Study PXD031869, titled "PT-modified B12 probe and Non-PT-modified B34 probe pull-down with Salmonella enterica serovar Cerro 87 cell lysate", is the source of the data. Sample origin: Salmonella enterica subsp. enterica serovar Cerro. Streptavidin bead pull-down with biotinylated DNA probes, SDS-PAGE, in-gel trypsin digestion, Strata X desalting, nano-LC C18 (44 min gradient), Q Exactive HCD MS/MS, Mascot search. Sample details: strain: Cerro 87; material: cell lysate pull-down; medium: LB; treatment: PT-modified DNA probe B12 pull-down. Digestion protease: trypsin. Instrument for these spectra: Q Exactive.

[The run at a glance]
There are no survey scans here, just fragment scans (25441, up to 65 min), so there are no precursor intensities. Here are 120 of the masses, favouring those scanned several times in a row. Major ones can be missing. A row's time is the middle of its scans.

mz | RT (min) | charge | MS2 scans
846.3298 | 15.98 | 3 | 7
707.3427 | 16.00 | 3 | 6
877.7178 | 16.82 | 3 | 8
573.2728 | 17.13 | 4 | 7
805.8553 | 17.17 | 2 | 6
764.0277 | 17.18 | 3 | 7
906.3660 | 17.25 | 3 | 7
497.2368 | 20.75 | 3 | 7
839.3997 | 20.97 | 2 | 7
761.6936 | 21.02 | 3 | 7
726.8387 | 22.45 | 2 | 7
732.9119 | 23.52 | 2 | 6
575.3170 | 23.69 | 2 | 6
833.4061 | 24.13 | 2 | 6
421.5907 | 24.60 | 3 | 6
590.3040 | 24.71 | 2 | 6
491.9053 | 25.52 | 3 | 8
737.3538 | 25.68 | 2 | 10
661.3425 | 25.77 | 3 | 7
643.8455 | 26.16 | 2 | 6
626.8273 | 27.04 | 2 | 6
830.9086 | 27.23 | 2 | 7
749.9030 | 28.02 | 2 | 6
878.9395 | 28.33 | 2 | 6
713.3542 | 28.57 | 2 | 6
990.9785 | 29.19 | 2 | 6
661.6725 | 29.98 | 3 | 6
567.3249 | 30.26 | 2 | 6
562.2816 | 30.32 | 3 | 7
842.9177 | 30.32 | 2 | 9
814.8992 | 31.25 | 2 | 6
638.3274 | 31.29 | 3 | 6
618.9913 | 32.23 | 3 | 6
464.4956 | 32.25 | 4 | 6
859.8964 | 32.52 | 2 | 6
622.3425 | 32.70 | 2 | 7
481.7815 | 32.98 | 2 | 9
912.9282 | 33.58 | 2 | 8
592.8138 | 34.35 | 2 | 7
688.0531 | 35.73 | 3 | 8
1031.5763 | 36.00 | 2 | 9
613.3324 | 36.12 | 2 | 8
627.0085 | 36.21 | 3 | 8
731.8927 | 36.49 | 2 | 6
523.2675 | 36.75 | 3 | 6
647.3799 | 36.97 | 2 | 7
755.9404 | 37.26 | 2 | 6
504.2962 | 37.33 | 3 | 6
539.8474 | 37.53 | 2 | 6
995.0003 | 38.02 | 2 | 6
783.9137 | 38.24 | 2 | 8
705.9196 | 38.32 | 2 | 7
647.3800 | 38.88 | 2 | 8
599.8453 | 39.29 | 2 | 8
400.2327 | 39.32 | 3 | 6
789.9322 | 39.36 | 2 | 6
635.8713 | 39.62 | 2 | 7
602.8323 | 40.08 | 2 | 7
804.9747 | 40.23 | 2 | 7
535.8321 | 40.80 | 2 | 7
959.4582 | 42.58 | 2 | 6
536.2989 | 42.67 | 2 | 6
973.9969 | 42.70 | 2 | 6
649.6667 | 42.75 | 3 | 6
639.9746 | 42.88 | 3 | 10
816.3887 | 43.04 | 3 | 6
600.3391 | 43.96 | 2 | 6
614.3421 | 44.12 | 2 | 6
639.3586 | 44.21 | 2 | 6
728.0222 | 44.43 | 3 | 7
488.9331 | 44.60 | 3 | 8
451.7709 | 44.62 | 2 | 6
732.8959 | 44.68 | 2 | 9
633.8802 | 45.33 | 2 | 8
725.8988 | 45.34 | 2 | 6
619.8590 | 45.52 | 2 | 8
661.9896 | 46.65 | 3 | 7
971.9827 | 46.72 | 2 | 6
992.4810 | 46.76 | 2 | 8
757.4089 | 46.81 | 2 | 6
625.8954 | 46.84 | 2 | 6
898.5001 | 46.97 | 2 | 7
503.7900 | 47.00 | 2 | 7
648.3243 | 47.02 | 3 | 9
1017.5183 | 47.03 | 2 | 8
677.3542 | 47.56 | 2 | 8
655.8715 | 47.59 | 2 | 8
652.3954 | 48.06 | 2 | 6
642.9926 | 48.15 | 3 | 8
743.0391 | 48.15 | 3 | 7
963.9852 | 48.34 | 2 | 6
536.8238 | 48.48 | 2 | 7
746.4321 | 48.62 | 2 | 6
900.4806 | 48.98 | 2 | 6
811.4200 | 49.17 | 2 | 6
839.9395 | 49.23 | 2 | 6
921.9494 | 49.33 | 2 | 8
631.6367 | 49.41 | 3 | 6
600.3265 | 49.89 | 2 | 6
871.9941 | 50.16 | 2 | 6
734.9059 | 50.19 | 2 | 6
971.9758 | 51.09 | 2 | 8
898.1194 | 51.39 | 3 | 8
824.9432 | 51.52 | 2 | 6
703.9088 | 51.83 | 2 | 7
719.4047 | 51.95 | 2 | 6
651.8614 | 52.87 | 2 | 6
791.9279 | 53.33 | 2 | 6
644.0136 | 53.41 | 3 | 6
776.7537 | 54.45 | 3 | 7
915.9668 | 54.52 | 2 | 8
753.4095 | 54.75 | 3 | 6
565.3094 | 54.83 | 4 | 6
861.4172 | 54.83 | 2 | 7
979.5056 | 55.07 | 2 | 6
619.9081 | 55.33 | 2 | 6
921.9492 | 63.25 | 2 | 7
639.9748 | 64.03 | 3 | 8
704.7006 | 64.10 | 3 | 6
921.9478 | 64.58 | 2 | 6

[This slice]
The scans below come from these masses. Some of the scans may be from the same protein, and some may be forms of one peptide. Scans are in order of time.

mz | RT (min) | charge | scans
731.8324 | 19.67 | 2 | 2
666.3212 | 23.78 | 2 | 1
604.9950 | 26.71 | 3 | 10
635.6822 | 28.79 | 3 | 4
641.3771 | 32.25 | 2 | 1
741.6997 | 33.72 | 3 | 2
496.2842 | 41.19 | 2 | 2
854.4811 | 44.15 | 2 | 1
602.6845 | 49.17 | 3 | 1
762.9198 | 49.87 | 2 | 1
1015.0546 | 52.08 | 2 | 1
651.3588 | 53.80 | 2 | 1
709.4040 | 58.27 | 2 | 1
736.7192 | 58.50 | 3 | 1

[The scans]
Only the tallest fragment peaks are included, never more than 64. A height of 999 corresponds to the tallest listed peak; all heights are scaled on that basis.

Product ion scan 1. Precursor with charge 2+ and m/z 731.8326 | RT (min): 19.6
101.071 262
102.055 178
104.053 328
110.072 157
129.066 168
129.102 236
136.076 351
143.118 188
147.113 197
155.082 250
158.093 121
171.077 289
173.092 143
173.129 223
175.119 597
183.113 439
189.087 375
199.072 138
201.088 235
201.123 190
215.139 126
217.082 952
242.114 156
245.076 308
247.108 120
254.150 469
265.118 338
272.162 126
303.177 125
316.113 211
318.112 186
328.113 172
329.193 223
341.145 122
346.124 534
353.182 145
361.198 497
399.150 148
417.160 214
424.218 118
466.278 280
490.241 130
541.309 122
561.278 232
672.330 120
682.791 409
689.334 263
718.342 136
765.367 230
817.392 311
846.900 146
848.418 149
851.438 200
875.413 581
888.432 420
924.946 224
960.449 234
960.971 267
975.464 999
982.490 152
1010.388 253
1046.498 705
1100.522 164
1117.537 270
Peaks accounted for: y1+ at 175.12; y2+ at 361.20; y3+ at 490.24; y4+ at 561.28; y5+ at 689.33; y6+ at 817.39; y7+ at 888.43; y8+ at 975.46; y9+ at 1046.50; y10+ at 1117.54; b2+ at 217.08; b3+ at 346.12; b4+ at 417.16; y1-NH3+ at 158.09; b2-H2O+ at 199.07; b3-H2O+ at 328.11; b4-H2O+ at 399.15; a2+ at 189.09; internal EA-CO at 173.09; internal EA at 201.09; internal DE at 245.08; internal DEA at 316.11; immonium Q at 101.07; immonium E at 102.06
Candidates, best first:
1. TDEAASAQQAEWR, very strong, 99%
Protein: Methionine synthase (metH, A0A2T9Q3V8)

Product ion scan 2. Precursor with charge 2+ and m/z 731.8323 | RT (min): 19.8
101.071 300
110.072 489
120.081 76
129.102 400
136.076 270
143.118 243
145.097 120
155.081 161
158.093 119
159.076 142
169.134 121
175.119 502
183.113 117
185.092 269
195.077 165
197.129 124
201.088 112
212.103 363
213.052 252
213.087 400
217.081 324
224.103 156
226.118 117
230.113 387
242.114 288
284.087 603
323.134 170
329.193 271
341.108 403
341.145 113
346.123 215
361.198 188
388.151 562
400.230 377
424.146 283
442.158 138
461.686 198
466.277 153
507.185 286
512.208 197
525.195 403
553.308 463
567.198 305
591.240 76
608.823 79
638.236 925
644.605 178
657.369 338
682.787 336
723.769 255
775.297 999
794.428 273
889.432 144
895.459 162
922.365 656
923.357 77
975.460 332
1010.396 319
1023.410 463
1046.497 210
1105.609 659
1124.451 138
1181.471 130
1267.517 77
The same precursor as scan 1 and at about the same time. The peaks in common include that scan's b2+, b3+, y1+, y2+, y8+ and y9+.
Peaks accounted for: y1+ at 175.12; y2+ at 361.20; y8+ at 975.46; y9+ at 1046.50; b2+ at 217.08; b3+ at 346.12; y1-NH3+ at 158.09; immonium Q at 101.07
Candidates, best first:
1. TDEAASAQQAEWR, strong, 90%
Protein: Methionine synthase (metH, A0A2T9Q3V8)

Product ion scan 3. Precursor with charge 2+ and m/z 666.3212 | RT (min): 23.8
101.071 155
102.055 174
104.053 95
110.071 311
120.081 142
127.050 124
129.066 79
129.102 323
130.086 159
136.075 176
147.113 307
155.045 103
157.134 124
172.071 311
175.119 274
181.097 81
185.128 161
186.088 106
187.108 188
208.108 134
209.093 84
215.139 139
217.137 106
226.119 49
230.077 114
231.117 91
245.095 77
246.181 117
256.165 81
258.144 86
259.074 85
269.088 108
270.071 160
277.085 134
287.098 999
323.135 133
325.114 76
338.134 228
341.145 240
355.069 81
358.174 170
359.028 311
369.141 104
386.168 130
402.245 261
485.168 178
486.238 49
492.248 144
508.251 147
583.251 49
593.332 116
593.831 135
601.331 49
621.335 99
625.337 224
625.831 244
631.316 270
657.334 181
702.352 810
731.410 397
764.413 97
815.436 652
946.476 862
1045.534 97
Peaks accounted for: y1+ at 175.12; y3+ at 402.25; y5+ at 631.32; y6+ at 702.35; y7+ at 815.44; y8+ at 946.48; b2+ at 172.07; b3+ at 287.10; b4+ at 386.17; b2-NH3+ at 155.05; b3-H2O+ at 269.09; b3-NH3+ at 270.07; b4-NH3+ at 369.14; a4+ at 358.17; internal IA-CO at 157.13; internal IA at 185.13; internal AN at 186.09; internal ND at 230.08; internal VM at 231.12; immonium M at 104.05
Candidates, best first:
1. GNDVMIANDNLR, very strong, 99%
Protein: Trk system potassium uptake protein TrkA (trkA, P0A2J9)

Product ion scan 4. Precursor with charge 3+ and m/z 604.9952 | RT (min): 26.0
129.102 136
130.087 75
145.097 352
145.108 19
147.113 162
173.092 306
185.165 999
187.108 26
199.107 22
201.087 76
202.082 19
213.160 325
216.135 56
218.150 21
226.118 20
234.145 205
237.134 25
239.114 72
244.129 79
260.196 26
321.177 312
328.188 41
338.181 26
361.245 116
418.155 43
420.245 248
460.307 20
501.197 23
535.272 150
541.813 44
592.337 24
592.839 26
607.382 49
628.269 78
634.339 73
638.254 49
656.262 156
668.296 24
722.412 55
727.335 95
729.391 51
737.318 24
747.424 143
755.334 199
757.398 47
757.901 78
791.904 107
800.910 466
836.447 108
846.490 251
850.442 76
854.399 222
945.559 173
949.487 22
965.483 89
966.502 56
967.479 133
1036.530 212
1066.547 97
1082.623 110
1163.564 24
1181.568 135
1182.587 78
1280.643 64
Peaks accounted for: no assignments
Candidates, best first: unidentified

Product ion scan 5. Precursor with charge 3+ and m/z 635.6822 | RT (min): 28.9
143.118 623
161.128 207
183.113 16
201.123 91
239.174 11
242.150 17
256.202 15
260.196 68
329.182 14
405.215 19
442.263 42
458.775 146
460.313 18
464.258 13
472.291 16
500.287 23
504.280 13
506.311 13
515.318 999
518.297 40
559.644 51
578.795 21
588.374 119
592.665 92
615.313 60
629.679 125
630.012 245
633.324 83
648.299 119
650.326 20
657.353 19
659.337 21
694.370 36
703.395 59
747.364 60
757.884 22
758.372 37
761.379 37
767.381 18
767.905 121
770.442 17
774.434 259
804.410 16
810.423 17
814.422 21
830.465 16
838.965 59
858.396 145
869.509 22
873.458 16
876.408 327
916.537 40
Peaks accounted for: no assignments
Candidates, best first: not identified

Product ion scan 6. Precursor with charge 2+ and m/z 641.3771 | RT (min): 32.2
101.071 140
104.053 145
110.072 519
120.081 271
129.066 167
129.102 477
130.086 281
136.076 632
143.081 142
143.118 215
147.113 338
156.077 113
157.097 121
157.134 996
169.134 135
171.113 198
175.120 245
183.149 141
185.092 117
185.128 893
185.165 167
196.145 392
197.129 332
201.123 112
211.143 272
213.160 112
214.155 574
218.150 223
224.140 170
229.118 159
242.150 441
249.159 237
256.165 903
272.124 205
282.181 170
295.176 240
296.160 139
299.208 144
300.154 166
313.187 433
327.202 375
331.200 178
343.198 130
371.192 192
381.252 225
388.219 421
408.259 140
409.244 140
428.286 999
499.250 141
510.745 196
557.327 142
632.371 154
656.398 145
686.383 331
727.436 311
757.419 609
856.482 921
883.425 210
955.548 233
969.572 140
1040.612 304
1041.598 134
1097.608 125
Peaks accounted for: y1+ at 147.11; y3+ at 331.20; y4+ at 388.22; y7+ at 686.38; y8+ at 757.42; y9+ at 856.48; y10+ at 969.57; y11+ at 1040.61; b2+ at 242.15; b3+ at 313.19; y1-H2O+ at 129.10; y1-NH3+ at 130.09; y4-NH3+ at 371.19; y5-NH3+ at 499.25; b2-H2O+ at 224.14; b3-H2O+ at 295.18; b3-NH3+ at 296.16; b4-H2O+ at 408.26; b4-NH3+ at 409.24; a1+ at 101.07; a2+ at 214.16; parent-H2O++ at 632.37
Candidates, best first:
1. QIALVAGLQGPSK, very strong, 99%
Protein: DUF535 domain-containing protein (A6E75_10420, A0A2T9Q6I4)

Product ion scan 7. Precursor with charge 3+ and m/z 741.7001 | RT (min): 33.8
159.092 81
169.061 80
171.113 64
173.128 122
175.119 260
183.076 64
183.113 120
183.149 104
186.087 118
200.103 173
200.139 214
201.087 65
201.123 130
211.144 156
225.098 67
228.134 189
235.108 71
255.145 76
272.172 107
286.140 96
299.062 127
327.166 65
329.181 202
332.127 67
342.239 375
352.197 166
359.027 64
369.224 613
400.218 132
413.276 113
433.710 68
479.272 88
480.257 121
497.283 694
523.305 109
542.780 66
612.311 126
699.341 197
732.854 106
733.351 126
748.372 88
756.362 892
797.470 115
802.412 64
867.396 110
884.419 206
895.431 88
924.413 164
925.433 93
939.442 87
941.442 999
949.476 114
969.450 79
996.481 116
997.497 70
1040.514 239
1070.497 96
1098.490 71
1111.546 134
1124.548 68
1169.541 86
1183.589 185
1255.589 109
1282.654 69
Peaks accounted for: no assignments
Candidates, best first: unidentified

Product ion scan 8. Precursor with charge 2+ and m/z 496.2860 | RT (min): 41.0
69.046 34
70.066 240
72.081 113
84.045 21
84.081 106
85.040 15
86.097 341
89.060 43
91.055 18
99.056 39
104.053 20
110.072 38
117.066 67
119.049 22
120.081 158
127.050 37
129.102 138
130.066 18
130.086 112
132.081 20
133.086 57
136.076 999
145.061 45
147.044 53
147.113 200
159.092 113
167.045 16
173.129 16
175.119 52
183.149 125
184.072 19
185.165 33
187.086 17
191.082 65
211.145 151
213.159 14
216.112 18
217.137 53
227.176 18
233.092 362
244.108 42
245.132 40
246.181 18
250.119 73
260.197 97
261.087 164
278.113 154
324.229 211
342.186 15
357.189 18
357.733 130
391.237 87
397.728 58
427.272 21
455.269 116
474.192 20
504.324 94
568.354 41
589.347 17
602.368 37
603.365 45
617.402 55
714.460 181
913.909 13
Peaks accounted for: y1+ at 147.11; y2+ at 260.20; y3+ at 391.24; y4+ at 504.32; y5+ at 617.40; y6+ at 714.46; y6++ at 357.73; b2+ at 278.11; y1-H2O+ at 129.10; y1-NH3+ at 130.09; b2-NH3+ at 261.09; a2+ at 250.12; internal PL-CO at 183.15; internal PL at 211.15; internal LM-CO at 217.14; internal LL at 227.18; internal LM at 245.13; internal PLL at 324.23; internal PLLM at 455.27; internal PLLML at 568.35; immonium P at 70.07; immonium K-NH3 at 84.08; immonium L/I at 86.10; immonium M at 104.05; immonium Y at 136.08
Candidates, best first:
1. YNPLLMLK, very strong, 99%
Protein: DUF535 domain-containing protein (A6E75_10420, A0A2T9Q6I4)

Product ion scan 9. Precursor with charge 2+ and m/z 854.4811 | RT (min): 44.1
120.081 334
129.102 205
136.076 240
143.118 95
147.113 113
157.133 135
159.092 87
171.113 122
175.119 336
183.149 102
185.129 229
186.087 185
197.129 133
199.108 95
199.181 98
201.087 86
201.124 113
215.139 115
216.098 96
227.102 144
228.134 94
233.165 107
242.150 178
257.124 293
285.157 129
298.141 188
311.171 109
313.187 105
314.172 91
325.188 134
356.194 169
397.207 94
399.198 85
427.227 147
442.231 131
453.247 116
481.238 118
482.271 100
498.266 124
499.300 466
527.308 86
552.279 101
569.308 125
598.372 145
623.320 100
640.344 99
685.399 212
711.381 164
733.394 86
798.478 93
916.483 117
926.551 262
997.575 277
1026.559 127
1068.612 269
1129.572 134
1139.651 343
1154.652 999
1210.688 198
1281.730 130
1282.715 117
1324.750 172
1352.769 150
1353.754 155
Peaks accounted for: y1+ at 175.12; y5+ at 499.30; y6+ at 598.37; y7+ at 685.40; y8+ at 798.48; y10+ at 926.55; y11+ at 997.58; y12+ at 1068.61; y13+ at 1139.65; y14+ at 1210.69; y15+ at 1281.73; y16+ at 1352.77; b2+ at 186.09; b3+ at 257.12; b4+ at 356.19; b5+ at 427.23; b6+ at 498.27; b7+ at 569.31; b8+ at 640.34; b9+ at 711.38; y5-NH3+ at 482.27; b6-NH3+ at 481.24; b7-NH3+ at 552.28; b8-NH3+ at 623.32; internal AV-CO at 143.12; internal AV at 171.11; internal VP at 197.13; internal LS at 201.12; internal GVA at 228.13; internal AVA at 242.15; internal NAV at 285.16; internal AVAA at 313.19; internal PGVA at 325.19
Candidates, best first:
1. ANAVAAAAAAAGLSVPGVAR, very strong, 99%
Protein: Periplasmic nitrate reductase (napA, Q8ZNH6)

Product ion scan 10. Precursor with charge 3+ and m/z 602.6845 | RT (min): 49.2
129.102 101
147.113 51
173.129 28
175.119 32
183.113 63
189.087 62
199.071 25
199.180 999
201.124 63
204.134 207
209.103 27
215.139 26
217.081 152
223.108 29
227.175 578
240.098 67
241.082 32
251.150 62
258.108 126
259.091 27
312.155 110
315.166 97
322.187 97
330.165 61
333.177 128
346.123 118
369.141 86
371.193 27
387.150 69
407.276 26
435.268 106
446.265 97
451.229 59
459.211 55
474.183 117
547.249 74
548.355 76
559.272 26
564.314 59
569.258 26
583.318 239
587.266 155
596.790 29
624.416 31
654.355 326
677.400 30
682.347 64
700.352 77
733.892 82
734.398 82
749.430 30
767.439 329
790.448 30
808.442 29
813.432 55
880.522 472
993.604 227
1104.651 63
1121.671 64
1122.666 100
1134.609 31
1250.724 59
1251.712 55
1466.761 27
Peaks accounted for: y1+ at 147.11; y2+ at 204.13; y3+ at 333.18; y4+ at 446.27; y5+ at 583.32; y6+ at 654.36; y7+ at 767.44; y8+ at 880.52; y9+ at 993.60; y10+ at 1121.67; y11+ at 1250.72; y13++ at 733.89; y14++ at 790.45; b2+ at 227.18; b7+ at 813.43; y1-H2O+ at 129.10; y3-H2O+ at 315.17; y7-H2O+ at 749.43; y10-NH3+ at 1104.65; a2+ at 199.18; internal LS-CO at 173.13; internal LS-H2O at 183.11; internal SE-CO at 189.09; internal SE-H2O at 199.07; internal LS at 201.12; internal AH at 209.10; internal SE at 217.08; internal EQ-H2O at 240.10; internal EE-H2O at 241.08; internal HL at 251.15; internal EQ at 258.11; internal EE at 259.09; internal LSE-H2O at 312.16; internal LAH at 322.19; internal LSE at 330.17; internal SEE at 346.12; internal EEQ-H2O at 369.14; internal EQI at 371.19; internal EEQ at 387.15; internal LLAH at 435.27; internal AHLE at 451.23; internal LSEE at 459.21; internal SEEQ at 474.18; y13++ isotope at 734.40
Candidates, best first:
1. ILLSEEQILLAHLEGK, very strong, 99%
Protein: DUF535 domain-containing protein (A6E75_10420, A0A2T9Q6I4)

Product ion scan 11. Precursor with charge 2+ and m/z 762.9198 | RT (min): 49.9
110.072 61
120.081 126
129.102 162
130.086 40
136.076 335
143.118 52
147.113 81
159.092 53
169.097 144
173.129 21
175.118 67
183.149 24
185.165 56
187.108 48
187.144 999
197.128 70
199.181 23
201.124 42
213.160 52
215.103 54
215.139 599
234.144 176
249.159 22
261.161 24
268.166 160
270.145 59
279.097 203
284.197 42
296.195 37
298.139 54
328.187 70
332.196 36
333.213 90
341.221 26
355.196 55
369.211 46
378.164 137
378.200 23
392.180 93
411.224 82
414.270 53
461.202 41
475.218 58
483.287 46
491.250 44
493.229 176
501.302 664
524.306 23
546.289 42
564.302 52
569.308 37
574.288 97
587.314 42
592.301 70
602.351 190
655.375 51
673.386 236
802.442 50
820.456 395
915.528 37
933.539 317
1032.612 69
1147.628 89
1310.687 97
Peaks accounted for: y1+ at 147.11; y2+ at 234.14; y3+ at 333.21; y5+ at 501.30; y6+ at 602.35; y7+ at 673.39; y8+ at 820.46; y9+ at 933.54; y10+ at 1032.61; y11+ at 1147.63; y12+ at 1310.69; b2+ at 215.14; b3+ at 378.20; b4+ at 493.23; b5+ at 592.30; y1-H2O+ at 129.10; y1-NH3+ at 130.09; y7-H2O+ at 655.38; y8-H2O+ at 802.44; y9-H2O+ at 915.53; b2-H2O+ at 197.13; b4-H2O+ at 475.22; b5-H2O+ at 574.29; a2+ at 187.14; a5+ at 564.30; internal PA at 169.10; internal VL-CO at 185.17; internal VS at 187.11; internal VL at 213.16; internal DV at 215.10; internal LF at 261.16; internal PAV at 268.17; internal ATP at 270.15; internal YD at 279.10; internal DVL at 328.19; internal LFA at 332.20; internal PAVS at 355.20; internal TPAV at 369.21; internal YDV at 378.16; internal LYD at 392.18; internal LYDV at 491.25; immonium F at 120.08; immonium Y at 136.08
Candidates, best first:
1. TLYDVLFATPAVSK, very strong, 99%
Protein: Periplasmic nitrate reductase (napA, Q8ZNH6)

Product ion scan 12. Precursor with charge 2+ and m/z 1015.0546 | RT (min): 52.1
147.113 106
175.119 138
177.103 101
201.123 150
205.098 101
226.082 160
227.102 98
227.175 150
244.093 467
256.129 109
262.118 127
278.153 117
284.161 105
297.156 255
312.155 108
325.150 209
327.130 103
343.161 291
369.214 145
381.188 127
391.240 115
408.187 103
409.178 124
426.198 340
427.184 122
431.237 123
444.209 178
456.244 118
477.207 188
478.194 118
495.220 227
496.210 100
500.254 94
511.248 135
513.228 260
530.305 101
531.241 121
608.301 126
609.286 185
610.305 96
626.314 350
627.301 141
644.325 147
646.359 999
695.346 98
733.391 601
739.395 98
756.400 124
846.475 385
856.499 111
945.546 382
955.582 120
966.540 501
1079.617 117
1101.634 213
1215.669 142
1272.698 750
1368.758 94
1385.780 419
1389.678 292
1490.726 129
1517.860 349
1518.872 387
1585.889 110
Peaks accounted for: y1+ at 147.11; y2+ at 278.15; y3+ at 391.24; y6+ at 646.36; y7+ at 733.39; y8+ at 846.48; y9+ at 945.55; y11+ at 1101.63; y12+ at 1215.67; y13+ at 1272.70; y14+ at 1385.78; y16+ at 1585.89; b2+ at 244.09; b3+ at 343.16; b4+ at 444.21; b5+ at 531.24; b6+ at 644.33; y14-NH3+ at 1368.76; b2-H2O+ at 226.08; b3-H2O+ at 325.15; b4-H2O+ at 426.20; b4-NH3+ at 427.18; b5-H2O+ at 513.23; b6-H2O+ at 626.31; b6-NH3+ at 627.30; b7-H2O+ at 739.40; internal VT at 201.12; internal II at 227.18; internal PSA at 256.13; internal PSAL at 369.21; internal PSALM at 500.25
Candidates, best first:
1. ENVTSIIGNGVVLSPSALMK, very strong, 99%
Protein: Adenylosuccinate synthetase (purA, P65882)

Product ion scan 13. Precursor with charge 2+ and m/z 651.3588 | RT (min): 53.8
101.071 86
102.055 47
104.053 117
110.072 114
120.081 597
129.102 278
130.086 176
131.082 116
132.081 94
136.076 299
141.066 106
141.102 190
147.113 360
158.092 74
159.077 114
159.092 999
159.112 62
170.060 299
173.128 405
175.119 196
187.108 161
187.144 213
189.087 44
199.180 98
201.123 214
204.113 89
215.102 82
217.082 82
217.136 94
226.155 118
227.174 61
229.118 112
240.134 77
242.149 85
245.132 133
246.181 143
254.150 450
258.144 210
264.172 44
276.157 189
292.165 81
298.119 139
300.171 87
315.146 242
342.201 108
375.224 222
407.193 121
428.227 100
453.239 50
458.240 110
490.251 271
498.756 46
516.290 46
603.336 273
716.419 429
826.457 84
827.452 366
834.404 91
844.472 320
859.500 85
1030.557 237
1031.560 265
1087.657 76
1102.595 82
Peaks accounted for: y1+ at 147.11; y2+ at 276.16; y3+ at 375.22; y4+ at 490.25; y5+ at 603.34; y6+ at 716.42; y7+ at 844.47; y8+ at 1030.56; b2+ at 159.08; b4+ at 458.24; y1-H2O+ at 129.10; y1-NH3+ at 130.09; y2-H2O+ at 258.14; y7-NH3+ at 827.45; b2-H2O+ at 141.07; b3-H2O+ at 254.15; a2+ at 131.08; internal DV-CO at 187.11; internal LL-CO at 199.18; internal LD-CO at 201.12; internal DV at 215.10; internal LL at 227.17; internal LD at 229.12; internal QL at 242.15; internal IW at 300.17; internal WQ at 315.15; internal LLD at 342.20; internal IWQ at 428.23; immonium Q at 101.07; immonium E at 102.06; immonium W at 159.09; y8+ isotope at 1031.56
Candidates, best first:
1. GTIWQLLDVEK, very strong, 99%
Protein: Methionine synthase (metH, A0A2T9Q3V8)

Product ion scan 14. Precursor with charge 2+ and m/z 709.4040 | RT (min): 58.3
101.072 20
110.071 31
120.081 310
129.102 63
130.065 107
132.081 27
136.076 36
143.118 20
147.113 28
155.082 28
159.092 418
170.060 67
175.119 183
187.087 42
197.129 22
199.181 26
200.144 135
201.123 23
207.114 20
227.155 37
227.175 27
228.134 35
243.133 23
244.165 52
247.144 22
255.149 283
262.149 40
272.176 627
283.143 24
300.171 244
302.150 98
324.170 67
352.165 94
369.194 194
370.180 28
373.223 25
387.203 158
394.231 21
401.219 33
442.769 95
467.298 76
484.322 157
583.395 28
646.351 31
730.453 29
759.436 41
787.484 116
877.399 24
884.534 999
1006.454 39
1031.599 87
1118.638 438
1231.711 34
Peaks accounted for: y1+ at 175.12; y4+ at 484.32; y5+ at 583.40; y6+ at 730.45; y7+ at 787.48; y8+ at 884.53; y8++ at 442.77; y9+ at 1031.60; y10+ at 1118.64; y11+ at 1231.71; b2+ at 300.17; b3+ at 387.20; y4-NH3+ at 467.30; b3-H2O+ at 369.19; a2+ at 272.18; internal PG at 155.08; internal VP at 197.13; internal LS at 201.12; internal FV at 247.14; internal FPG at 302.15; internal PGFV at 401.22; immonium F at 120.08; immonium W at 159.09
Candidates, best first:
1. WLSFPGFVPVLR, very strong, 99%
Protein: YdcF family protein (A6E75_15340, A0A2T9QF42)

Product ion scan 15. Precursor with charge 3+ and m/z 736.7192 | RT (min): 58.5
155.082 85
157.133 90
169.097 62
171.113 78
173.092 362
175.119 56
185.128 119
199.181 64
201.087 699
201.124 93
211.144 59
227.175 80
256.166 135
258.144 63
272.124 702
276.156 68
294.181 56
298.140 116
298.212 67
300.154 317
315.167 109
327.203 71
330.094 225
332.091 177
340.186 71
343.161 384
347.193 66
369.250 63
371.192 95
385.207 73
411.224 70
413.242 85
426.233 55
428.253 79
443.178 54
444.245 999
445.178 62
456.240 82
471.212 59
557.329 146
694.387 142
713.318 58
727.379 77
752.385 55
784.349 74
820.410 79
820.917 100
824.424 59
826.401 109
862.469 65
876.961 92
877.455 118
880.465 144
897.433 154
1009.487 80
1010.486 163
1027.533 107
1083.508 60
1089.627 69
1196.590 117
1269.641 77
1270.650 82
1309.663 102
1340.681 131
Peaks accounted for: y2+ at 276.16; y3+ at 347.19; y4+ at 444.25; y5+ at 557.33; y6+ at 694.39; y7+ at 880.47; y8+ at 1027.53; y10+ at 1269.64; y11+ at 1340.68; y12++ at 727.38; y14++ at 820.41; y15++ at 876.96; b2+ at 201.09; b3+ at 272.12; b4+ at 343.16; b5+ at 456.24; y2-H2O+ at 258.14; y4-H2O+ at 426.23; y7-H2O+ at 862.47; a2+ at 173.09; a4+ at 315.17; a5+ at 428.25; internal AI-CO at 157.13; internal PA at 169.10; internal AI at 185.13; internal IL-CO at 199.18; internal IP at 211.14; internal IL at 227.18; internal AAI at 256.17; internal PAE at 298.14; internal AIL at 298.21; internal LAD at 300.15; internal AAIL at 369.25; internal ADIA at 371.19; internal EAAI at 385.21; internal IPAE at 411.22; internal ILAD at 413.24; internal FWH at 471.21; y14++ isotope at 820.92; y10+ isotope at 1270.65
Candidates, best first:
1. AEAAILADIANQFWHIPAEK, weak, 50%
2. AEAAIIADIANQFWHIPAEK, weak, 50%
I/L variants: identical fragment masses.
Protein: YdcF family protein (A6E75_15340, A0A2T9QF42)

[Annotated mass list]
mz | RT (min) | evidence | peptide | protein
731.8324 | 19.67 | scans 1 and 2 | TDEAASAQQAEWR | metH
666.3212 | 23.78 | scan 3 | GNDVMIANDNLR | trkA
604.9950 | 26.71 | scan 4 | unknown | -
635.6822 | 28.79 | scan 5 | unknown | -
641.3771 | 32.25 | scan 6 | QIALVAGLQGPSK | DUF535 domain-containing protein (A0A2T9Q6I4)
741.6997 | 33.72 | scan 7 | unknown | -
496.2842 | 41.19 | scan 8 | YNPLLMLK | DUF535 domain-containing protein (A0A2T9Q6I4)
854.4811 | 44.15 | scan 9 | ANAVAAAAAAAGLSVPGVAR | napA
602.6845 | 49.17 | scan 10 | ILLSEEQILLAHLEGK | DUF535 domain-containing protein (A0A2T9Q6I4)
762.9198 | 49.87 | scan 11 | TLYDVLFATPAVSK | napA
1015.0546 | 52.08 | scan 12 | ENVTSIIGNGVVLSPSALMK | purA
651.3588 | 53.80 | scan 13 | GTIWQLLDVEK | metH
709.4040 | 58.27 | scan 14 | WLSFPGFVPVLR | YdcF family protein (A0A2T9QF42)
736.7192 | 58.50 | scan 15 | AEAAILADIANQFWHIPAEK (I or L uncertain) | YdcF family protein (A0A2T9QF42)

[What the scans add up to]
- Scans 1, 2 and 13: 2 peptides of Methionine synthase (metH, A0A2T9Q3V8). These scans cover residues 643-655 and 1149-1159 of its 1227 residues.
- Scans 6, 8 and 10: 3 peptides of DUF535 domain-containing protein (A6E75_10420, A0A2T9Q6I4). These scans cover residues 11-18, 114-129 and 174-186 of its 309 residues.
- Scans 9 and 11: 2 peptides of Periplasmic nitrate reductase (napA, Q8ZNH6). These scans cover residues 11-30 and 590-603 of its 828 residues.
- Scans 14 and 15: 2 peptides of YdcF family protein (A6E75_15340, A0A2T9QF42). These scans cover residues 97-116 and 176-187 of its 266 residues.